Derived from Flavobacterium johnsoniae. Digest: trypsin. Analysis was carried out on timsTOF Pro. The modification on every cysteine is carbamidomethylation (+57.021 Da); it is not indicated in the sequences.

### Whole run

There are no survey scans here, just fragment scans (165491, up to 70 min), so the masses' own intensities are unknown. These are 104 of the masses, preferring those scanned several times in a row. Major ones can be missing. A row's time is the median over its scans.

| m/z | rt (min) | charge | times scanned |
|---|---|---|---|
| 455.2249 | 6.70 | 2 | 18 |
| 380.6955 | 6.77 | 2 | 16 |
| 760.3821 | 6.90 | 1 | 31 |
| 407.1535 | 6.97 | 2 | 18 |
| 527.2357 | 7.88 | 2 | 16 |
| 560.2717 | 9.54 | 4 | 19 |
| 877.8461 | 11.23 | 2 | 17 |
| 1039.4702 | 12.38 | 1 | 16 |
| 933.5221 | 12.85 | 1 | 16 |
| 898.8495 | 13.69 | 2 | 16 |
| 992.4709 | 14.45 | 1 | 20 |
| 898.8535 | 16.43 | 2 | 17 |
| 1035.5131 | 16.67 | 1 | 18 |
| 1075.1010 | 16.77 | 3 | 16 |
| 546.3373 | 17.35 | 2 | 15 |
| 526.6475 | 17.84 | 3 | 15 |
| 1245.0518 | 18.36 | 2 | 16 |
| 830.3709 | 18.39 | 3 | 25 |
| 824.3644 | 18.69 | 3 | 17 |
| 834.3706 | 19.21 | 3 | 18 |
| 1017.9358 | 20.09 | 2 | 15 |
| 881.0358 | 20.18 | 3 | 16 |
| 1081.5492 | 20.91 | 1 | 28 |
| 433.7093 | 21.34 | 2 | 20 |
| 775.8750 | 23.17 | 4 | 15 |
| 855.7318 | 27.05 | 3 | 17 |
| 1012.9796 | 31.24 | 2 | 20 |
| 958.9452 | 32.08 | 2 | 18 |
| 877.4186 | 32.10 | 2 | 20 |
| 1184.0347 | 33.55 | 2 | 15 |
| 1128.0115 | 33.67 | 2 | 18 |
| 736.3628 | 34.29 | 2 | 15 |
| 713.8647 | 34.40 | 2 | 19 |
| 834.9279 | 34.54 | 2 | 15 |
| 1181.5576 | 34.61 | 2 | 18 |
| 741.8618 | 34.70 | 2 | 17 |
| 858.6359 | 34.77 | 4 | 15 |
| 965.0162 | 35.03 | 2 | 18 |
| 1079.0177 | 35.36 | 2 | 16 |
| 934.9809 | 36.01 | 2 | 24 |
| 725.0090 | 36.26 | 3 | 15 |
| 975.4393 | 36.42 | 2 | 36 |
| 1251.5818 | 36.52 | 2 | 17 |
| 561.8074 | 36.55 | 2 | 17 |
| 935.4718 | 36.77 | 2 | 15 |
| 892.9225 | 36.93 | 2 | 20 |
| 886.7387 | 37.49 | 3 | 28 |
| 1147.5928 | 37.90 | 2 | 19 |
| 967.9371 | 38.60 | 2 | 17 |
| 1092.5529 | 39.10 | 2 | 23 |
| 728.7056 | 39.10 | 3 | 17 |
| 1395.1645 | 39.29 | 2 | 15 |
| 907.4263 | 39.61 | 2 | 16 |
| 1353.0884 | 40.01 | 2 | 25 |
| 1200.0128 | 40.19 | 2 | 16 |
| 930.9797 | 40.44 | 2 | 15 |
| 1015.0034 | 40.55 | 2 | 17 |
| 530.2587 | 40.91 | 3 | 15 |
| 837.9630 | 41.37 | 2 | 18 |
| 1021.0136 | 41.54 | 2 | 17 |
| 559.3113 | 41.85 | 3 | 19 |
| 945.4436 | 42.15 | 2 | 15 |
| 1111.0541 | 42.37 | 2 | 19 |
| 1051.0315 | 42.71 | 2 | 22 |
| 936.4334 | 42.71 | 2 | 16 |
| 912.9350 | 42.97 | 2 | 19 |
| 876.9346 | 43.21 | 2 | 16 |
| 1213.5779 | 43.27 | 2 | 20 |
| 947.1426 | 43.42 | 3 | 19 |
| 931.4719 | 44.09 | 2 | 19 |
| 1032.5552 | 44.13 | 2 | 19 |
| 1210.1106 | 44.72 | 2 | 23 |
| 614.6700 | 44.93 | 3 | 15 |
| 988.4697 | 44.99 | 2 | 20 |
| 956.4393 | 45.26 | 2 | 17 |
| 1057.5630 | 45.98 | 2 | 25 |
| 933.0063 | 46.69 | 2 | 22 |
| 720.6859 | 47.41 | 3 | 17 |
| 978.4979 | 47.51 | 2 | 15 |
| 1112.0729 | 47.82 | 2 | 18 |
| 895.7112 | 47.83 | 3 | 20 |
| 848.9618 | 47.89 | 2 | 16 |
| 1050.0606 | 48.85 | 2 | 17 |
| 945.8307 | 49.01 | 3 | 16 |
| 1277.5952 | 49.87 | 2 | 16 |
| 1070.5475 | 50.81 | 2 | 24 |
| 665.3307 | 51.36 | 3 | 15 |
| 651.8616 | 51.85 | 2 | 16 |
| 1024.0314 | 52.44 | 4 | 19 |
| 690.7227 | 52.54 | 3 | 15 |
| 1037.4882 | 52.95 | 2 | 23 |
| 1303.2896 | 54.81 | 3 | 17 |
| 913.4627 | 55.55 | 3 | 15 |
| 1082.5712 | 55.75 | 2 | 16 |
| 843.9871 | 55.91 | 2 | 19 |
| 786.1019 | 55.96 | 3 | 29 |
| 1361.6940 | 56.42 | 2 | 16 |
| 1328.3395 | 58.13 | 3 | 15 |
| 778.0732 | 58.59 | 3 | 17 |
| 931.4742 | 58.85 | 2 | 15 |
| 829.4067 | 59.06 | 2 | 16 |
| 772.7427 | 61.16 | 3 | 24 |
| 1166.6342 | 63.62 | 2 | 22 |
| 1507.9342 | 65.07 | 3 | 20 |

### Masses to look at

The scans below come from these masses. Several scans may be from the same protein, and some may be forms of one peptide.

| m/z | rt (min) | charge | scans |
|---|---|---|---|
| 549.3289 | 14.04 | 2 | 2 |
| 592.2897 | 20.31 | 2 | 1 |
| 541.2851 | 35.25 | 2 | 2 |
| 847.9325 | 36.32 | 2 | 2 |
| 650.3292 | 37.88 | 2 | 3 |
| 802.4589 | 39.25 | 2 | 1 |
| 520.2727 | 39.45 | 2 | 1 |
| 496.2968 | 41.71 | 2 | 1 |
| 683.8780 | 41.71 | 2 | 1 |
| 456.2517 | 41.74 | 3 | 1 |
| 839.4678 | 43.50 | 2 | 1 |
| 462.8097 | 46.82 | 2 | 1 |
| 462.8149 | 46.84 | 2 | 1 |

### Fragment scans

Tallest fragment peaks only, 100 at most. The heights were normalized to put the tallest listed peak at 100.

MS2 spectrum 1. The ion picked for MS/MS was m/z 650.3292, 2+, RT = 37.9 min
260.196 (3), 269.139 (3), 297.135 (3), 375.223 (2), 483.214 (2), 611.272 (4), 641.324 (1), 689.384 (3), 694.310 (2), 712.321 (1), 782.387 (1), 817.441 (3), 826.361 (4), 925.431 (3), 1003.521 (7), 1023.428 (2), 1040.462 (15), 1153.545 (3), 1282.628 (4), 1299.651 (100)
Peak labels: no assignments
Sequences that fit: no peptide assigned

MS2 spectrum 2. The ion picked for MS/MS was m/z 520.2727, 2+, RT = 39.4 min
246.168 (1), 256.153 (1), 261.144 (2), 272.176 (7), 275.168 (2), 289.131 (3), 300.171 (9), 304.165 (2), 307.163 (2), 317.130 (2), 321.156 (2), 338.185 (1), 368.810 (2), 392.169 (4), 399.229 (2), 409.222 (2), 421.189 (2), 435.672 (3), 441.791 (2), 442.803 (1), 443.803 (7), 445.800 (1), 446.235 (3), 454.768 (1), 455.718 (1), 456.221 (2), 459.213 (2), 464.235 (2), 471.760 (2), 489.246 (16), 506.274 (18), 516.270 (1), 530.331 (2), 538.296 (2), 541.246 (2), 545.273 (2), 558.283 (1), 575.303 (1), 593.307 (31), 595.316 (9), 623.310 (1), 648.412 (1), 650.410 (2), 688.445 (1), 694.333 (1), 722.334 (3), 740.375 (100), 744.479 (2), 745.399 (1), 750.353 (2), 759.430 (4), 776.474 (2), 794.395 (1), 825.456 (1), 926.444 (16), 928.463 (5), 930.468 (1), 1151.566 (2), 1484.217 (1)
Peak labels:
272.176 → a2
300.171 → b2
321.156 → y2-17
338.185 → y2
409.222 → y3
421.189 → int WFS
489.246 → y4-17
506.274 → y4
516.270 → b4-18
575.303 → y5-18
593.307 → y5
740.375 → y6
926.444 → y7
Sequences that fit:
1) LWFSPAYR 0.99
Protein: Methyltransferase (SAMN05444388_103433, A0A1M5LG44)

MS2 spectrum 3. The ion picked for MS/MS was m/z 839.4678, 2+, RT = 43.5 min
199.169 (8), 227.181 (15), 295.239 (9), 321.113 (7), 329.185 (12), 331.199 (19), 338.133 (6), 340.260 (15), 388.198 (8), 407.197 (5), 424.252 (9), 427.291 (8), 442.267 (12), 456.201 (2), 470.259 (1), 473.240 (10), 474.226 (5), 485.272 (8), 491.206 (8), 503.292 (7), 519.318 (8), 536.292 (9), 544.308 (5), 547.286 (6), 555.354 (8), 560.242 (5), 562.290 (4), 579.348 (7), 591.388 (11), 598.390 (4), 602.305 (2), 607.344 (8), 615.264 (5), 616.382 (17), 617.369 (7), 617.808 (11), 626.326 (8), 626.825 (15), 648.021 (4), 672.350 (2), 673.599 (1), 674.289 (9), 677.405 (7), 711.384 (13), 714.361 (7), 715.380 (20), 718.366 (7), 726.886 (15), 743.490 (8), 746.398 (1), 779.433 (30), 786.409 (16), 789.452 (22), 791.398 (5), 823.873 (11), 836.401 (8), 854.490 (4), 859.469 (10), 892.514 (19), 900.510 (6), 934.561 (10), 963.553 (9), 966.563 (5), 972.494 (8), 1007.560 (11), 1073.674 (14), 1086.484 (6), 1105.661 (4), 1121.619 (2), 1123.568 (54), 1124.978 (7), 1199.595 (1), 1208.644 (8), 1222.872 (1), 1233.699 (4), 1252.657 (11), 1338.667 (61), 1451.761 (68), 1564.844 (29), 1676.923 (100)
Peak labels:
329.185 → int LSQ
331.199 → y3
340.260 → b3
427.291 → b4
442.267 → int ILSQ
485.272 → y5-18
503.292 → y5
555.354 → b5
562.290 → y10^2
617.808 → y11-17^2
626.326 → y11^2
715.380 → b6
779.433 → y7
786.409 → b7
892.514 → y8
963.553 → y9
1123.568 → y10
1338.667 → y12
1451.761 → y13
1564.844 → y14
Sequences that fit:
1) IILSQCAIYLATSPK 0.99
Protein: Replication-associated recombination protein A (SAMN05444388_103400, A0A1M5LAJ1)

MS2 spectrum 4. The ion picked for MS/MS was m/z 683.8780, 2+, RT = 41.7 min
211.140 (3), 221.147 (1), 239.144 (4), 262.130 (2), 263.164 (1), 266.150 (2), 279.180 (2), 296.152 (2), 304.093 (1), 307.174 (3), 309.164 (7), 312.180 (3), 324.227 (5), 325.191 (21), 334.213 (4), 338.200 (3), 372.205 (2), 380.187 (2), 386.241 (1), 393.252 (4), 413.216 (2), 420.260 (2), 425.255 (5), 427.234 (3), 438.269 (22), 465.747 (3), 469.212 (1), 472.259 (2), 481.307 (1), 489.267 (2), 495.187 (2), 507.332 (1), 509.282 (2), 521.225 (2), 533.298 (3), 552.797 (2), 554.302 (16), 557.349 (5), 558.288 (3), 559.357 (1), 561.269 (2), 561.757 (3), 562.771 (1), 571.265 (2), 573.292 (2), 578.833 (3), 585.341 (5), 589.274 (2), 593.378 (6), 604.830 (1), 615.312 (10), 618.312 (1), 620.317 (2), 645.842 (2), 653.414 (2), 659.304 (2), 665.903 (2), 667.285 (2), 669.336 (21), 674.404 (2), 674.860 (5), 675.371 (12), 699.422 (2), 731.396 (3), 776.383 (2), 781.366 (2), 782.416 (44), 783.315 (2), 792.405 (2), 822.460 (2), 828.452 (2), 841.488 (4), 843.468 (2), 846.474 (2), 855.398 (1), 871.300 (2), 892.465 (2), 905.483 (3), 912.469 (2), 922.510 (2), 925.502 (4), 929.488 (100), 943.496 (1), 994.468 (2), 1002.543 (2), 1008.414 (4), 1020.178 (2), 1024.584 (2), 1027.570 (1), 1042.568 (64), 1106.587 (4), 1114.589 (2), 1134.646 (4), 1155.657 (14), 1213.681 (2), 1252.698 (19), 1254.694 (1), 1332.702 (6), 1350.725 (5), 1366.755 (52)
Peak labels:
307.174 → b3-18
312.180 → y2
324.227 → int PIL
325.191 → b3
420.260 → b4-18
425.255 → y3
438.269 → b4
554.302 → y4
557.349 → a5
585.341 → b5
669.336 → y5
674.860 → prec-18^2
675.371 → prec-17^2
782.416 → y6
912.469 → y7-17
929.488 → y7
1042.568 → y8
1155.657 → y9
1252.698 → y10
1366.755 → prec
Sequences that fit:
1) NPILFIDEIHR 0.99
Protein: Replication-associated recombination protein A (SAMN05444388_103400, A0A1M5LAJ1)

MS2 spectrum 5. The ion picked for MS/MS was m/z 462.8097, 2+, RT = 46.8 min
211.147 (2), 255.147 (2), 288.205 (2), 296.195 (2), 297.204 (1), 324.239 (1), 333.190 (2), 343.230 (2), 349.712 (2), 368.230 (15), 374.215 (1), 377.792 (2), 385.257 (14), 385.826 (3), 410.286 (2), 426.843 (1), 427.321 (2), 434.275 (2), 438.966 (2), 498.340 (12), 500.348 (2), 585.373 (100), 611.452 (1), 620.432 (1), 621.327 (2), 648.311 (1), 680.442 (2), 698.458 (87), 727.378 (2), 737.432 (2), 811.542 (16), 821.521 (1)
Peak labels:
288.205 → y2
368.230 → y3-17
385.257 → y3
498.340 → y4
585.373 → y5
680.442 → y6-18
698.458 → y6
811.542 → y7
Sequences that fit:
1) LLISIPLR 0.90
Protein: Methyltransferase (SAMN05444388_103433, A0A1M5LG44)

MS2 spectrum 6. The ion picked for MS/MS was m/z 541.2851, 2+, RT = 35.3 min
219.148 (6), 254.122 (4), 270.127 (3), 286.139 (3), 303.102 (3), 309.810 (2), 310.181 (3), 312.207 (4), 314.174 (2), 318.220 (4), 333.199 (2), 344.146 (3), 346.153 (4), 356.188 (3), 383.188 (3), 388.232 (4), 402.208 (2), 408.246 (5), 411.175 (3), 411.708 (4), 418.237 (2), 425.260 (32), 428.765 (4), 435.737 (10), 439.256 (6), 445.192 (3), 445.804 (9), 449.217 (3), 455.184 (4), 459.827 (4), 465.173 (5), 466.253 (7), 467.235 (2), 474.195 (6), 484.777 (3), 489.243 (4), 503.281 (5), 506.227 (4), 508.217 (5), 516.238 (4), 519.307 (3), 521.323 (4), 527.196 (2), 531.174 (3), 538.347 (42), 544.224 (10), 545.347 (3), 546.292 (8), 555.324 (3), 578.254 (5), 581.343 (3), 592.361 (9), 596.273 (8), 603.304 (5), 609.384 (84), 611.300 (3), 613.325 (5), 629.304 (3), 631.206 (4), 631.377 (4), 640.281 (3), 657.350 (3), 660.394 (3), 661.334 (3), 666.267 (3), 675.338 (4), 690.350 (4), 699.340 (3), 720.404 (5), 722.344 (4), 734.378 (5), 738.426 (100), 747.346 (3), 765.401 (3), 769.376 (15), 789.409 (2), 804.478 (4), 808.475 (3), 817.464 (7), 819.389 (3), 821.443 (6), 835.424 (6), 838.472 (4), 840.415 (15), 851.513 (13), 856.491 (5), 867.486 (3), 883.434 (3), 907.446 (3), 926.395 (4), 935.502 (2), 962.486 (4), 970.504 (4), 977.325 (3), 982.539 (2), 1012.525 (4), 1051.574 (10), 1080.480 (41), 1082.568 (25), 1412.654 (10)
Peak labels:
314.174 → int LEA
344.146 → b3
425.260 → y3
455.184 → b4-18
521.323 → y4-17
538.347 → y4
544.224 → b5
592.361 → y5-17
609.384 → y5
738.426 → y6
851.513 → y7
907.446 → b8
Sequences that fit:
1) DDLEALLHR 0.99
Protein: Replication-associated recombination protein A (SAMN05444388_103400, A0A1M5LAJ1)

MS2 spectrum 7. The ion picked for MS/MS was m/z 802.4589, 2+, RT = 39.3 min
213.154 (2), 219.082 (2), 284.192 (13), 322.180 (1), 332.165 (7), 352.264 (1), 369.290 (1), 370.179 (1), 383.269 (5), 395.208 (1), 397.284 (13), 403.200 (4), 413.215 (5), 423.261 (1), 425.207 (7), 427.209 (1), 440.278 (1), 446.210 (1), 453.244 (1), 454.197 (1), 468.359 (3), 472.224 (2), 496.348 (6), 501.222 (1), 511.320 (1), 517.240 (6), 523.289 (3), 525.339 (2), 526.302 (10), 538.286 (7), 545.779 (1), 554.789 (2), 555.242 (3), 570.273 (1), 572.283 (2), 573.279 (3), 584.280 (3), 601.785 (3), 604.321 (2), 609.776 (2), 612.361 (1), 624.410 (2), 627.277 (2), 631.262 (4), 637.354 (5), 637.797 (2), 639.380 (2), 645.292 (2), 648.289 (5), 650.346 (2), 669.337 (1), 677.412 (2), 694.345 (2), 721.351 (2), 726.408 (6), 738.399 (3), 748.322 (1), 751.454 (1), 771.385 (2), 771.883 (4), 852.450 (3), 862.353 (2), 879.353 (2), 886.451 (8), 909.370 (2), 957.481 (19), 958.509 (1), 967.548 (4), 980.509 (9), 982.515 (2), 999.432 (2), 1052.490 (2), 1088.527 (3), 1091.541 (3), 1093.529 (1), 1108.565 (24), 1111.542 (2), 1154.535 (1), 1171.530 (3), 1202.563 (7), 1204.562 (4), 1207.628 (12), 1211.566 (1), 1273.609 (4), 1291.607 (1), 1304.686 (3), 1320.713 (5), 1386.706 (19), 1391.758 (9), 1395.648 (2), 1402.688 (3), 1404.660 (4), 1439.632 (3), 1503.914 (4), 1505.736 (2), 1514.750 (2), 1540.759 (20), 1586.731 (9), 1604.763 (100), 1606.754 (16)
Peak labels:
284.192 → b3
397.284 → b4
425.207 → y3
496.348 → b5
538.286 → y4
545.779 → y9-18^2
554.789 → y9^2
604.321 → y10^2
624.410 → b6
637.354 → y5
738.399 → y6
852.450 → y7
967.548 → b9
980.509 → y8
1091.541 → y9-17
1108.565 → y9
1207.628 → y10
1320.713 → y11
1391.758 → y12
Sequences that fit:
1) VLALVQQNTVLYDK 0.99
Protein: Replication-associated recombination protein A (SAMN05444388_103400, A0A1M5LAJ1)
Looks chimeric with: AM[Oxidation]LANMACSLIEHK, charge 2, m/z 802.88; its peaks: b2 219.082, b3 332.165, b4 403.200, y3 413.215, y4 526.302, y5 639.380, b6 648.289, b8 879.353, y7 886.451, y8 957.481, y9 1088.527, y10 1202.563, y11 1273.609

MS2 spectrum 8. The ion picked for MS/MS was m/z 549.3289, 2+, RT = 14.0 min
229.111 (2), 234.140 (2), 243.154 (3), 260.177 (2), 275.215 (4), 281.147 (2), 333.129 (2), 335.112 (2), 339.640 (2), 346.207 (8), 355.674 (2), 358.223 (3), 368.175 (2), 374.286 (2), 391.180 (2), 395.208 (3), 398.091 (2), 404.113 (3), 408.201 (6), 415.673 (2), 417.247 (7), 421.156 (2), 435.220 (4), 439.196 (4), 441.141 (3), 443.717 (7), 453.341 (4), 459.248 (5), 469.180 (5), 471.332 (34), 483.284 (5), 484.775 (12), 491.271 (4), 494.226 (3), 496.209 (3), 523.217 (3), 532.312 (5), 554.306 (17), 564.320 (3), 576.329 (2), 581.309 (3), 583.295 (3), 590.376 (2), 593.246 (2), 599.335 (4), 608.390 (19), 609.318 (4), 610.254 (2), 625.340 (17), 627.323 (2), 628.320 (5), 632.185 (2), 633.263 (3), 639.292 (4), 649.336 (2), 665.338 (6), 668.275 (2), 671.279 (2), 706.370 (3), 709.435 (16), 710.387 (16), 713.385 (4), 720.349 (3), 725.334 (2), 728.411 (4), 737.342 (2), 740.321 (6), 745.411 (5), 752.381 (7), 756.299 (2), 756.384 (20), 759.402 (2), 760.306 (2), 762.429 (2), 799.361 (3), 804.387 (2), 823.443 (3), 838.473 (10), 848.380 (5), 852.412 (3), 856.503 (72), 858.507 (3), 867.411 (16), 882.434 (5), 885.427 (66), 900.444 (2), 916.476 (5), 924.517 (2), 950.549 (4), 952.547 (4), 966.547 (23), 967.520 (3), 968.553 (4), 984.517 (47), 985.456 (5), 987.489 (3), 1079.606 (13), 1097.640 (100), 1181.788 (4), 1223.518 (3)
Peak labels:
471.332 → y4
608.390 → y5
609.318 → b5-18
627.323 → b5
706.370 → b6-18
709.435 → y6
823.443 → b7
856.503 → y7
966.547 → y8-18
967.520 → y8-17
1097.640 → prec
Sequences that fit:
1) LQFTHPVKK 0.99
Protein: Methyltransferase (SAMN05444388_103433, A0A1M5LG44)

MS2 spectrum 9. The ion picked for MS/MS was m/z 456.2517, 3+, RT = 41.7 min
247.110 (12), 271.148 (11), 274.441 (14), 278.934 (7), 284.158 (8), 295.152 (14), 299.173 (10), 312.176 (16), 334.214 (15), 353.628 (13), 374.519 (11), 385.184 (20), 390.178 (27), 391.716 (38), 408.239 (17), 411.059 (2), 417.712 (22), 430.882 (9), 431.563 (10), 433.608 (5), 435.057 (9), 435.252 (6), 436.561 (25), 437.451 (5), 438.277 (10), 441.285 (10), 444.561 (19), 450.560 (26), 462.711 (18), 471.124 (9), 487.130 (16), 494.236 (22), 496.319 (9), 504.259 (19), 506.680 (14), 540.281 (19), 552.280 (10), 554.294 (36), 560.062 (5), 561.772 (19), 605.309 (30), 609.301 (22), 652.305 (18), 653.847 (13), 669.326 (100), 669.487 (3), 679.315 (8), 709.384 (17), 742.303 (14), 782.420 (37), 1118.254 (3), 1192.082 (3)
Same neutral mass as scan 4, in a different charge state and at about the same time. Recurring here: that scan's b4, y2, y4, y5 and y6.
Peak labels:
295.152 → y2-17
312.176 → y2
391.716 → y6^2
408.239 → y3-17
438.277 → b4
554.294 → y4
652.305 → y5-17
669.326 → y5
782.420 → y6
Sequences that fit:
1) NPILFIDEIHR 0.99
Protein: Replication-associated recombination protein A (SAMN05444388_103400, A0A1M5LAJ1)

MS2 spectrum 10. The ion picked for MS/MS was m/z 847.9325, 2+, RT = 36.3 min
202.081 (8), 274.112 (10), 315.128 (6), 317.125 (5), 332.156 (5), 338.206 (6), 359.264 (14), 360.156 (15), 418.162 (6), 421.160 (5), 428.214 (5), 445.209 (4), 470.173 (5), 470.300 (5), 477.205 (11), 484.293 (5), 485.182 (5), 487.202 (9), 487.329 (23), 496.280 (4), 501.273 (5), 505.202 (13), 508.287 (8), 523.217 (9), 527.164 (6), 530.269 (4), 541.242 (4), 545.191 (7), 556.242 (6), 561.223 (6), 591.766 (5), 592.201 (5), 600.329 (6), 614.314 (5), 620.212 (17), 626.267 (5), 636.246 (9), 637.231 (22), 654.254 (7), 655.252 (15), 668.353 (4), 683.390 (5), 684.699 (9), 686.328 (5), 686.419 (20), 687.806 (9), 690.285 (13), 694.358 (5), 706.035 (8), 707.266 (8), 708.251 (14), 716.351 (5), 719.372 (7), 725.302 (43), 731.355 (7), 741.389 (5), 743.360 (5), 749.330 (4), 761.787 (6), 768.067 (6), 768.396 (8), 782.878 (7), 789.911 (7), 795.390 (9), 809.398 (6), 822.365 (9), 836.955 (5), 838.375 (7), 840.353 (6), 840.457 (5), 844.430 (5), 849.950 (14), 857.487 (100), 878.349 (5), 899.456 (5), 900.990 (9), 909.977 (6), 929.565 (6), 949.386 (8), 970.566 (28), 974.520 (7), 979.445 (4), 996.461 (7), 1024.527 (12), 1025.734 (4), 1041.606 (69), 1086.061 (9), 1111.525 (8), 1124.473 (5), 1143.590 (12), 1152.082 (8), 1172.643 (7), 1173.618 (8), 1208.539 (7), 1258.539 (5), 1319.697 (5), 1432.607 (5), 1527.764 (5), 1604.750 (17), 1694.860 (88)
Peak labels:
202.081 → b2
332.156 → a4
359.264 → y3
360.156 → b4
470.300 → y4-17
487.329 → y4
505.202 → b5-18
523.217 → b5
636.246 → b6-18
637.231 → b6-17
654.254 → b6
668.353 → y12^2
686.419 → y6
725.302 → b7
838.375 → b8
840.457 → y8-17
857.487 → y8
970.566 → y9
1041.606 → y10
1172.643 → y11
1208.539 → b12
1694.860 → prec
Sequences that fit:
1) SNASYMAIGNAQQLVK 0.99
Protein: Replication-associated recombination protein A (SAMN05444388_103400, A0A1M5LAJ1)

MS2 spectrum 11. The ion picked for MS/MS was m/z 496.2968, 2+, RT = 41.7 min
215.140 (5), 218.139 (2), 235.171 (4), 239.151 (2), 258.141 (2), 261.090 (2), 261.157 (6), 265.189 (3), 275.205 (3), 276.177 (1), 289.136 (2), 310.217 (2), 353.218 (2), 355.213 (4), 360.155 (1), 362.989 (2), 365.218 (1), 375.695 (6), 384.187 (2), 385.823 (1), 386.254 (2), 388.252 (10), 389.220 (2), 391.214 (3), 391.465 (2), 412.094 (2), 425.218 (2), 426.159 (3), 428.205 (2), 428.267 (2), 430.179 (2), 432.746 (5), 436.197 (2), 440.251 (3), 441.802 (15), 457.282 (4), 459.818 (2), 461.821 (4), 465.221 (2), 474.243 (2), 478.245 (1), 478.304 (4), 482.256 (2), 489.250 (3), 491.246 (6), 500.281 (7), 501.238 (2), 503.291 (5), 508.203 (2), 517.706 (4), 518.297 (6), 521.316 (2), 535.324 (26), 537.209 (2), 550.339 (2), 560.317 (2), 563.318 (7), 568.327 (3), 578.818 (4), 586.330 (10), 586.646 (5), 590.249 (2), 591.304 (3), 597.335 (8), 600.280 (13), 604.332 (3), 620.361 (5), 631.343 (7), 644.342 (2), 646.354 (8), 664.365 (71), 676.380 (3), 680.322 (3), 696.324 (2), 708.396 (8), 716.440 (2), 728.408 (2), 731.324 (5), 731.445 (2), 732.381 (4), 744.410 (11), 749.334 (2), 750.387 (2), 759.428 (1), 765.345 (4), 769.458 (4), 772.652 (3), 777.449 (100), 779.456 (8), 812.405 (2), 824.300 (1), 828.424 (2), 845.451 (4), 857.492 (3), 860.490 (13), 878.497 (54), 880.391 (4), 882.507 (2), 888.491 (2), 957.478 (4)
Peak labels:
215.140 → b2
258.141 → y2-17
261.157 → int FL
388.252 → y3
389.220 → int FLQ
491.246 → int TLEF
518.297 → y4-17
535.324 → y4
604.332 → b5
646.354 → y5-18
664.365 → y5
777.449 → y6
860.490 → y7-18
878.497 → y7
Sequences that fit:
1) LTLEFLQK 0.98
Protein: Methyltransferase (SAMN05444388_103433, A0A1M5LG44)

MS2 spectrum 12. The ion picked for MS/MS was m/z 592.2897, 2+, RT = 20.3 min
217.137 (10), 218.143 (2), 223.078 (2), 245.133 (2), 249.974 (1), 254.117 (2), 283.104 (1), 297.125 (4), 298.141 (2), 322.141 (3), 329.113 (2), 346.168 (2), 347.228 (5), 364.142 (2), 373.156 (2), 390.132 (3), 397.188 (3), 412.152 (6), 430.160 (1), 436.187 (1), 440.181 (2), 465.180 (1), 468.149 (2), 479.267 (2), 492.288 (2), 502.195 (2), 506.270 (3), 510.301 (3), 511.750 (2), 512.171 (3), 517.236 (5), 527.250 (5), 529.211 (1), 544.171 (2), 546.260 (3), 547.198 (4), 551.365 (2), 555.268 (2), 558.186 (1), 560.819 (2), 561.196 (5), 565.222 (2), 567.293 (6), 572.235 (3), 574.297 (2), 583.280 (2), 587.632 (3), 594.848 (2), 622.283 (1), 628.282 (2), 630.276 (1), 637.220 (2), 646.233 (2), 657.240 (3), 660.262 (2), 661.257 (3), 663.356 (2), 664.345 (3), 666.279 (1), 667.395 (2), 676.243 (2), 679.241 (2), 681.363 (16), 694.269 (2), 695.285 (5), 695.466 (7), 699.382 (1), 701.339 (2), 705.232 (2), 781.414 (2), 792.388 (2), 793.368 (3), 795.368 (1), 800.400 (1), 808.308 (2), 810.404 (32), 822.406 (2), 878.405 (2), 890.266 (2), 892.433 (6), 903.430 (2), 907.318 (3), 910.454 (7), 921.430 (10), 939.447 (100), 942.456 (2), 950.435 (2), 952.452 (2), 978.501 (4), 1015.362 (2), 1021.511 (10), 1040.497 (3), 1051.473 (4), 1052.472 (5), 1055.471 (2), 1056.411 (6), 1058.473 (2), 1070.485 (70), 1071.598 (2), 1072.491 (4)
Peak labels:
217.137 → a2
218.143 → a2+i
245.133 → b2
322.141 → int GYT
347.228 → y3
390.132 → int MEE
397.188 → y7-17^2
430.160 → int EENG
436.187 → int NGYT
492.288 → y4-18
510.301 → y4
583.280 → prec-18^2
663.356 → y6-18
664.345 → y6-17
681.363 → y6
792.388 → y7-18
793.368 → y7-17
810.404 → y7
921.430 → y8-18
939.447 → y8
1052.472 → y9-18
1070.485 → y9
Sequences that fit:
1) IMEENGYTVK 0.99
Protein: Methyltransferase (SAMN05444388_103433, A0A1M5LG44)

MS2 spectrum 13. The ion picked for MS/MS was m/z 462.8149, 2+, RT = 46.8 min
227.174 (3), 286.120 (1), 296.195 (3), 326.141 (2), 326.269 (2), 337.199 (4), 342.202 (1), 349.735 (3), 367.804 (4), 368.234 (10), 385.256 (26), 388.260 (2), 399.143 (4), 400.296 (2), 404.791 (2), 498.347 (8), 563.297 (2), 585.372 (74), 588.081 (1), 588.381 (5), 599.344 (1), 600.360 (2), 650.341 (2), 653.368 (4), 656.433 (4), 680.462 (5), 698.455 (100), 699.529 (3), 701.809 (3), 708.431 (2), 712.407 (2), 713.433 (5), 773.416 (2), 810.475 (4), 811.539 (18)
Same precursor as scan 5 and at about the same time. The peaks in common include scan 5's y3, y5, y6 and y7.
Peak labels:
227.174 → b2
349.735 → y6^2
368.234 → y3-17
385.256 → y3
585.372 → y5
698.455 → y6
811.539 → y7
Sequences that fit:
1) LLISIPLR 0.99
Protein: Methyltransferase (SAMN05444388_103433, A0A1M5LG44)

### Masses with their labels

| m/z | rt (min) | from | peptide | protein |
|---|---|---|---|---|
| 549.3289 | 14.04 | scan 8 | LQFTHPVKK | Methyltransferase (A0A1M5LG44) |
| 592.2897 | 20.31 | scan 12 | IMEENGYTVK | Methyltransferase (A0A1M5LG44) |
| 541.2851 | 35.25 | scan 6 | DDLEALLHR | Replication-associated recombination protein A (A0A1M5LAJ1) |
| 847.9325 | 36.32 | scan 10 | SNASYMAIGNAQQLVK | Replication-associated recombination protein A (A0A1M5LAJ1) |
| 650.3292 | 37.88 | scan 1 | unknown | - |
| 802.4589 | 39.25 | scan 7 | VLALVQQNTVLYDK | Replication-associated recombination protein A (A0A1M5LAJ1) |
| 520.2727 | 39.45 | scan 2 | LWFSPAYR | Methyltransferase (A0A1M5LG44) |
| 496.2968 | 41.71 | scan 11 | LTLEFLQK | Methyltransferase (A0A1M5LG44) |
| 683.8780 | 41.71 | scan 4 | NPILFIDEIHR | Replication-associated recombination protein A (A0A1M5LAJ1) |
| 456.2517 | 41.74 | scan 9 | NPILFIDEIHR | Replication-associated recombination protein A (A0A1M5LAJ1) |
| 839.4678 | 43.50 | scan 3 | IILSQCAIYLATSPK | Replication-associated recombination protein A (A0A1M5LAJ1) |
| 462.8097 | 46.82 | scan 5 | LLISIPLR | Methyltransferase (A0A1M5LG44) |
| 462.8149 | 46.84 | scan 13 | LLISIPLR | Methyltransferase (A0A1M5LG44) |

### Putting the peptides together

- Scans 2, 5, 8, 11, 12 and 13: 5 peptides of Methyltransferase (SAMN05444388_103433, A0A1M5LG44). These scans cover residues 13-20, 40-49, 95-110 and 143-151 of its 175 residues.
- Scans 3, 4, 6, 7, 9 and 10: 5 peptides of Replication-associated recombination protein A (SAMN05444388_103400, A0A1M5LAJ1). These scans cover residues 98-108, 159-167, 222-235 and 316-346 of its 425 residues.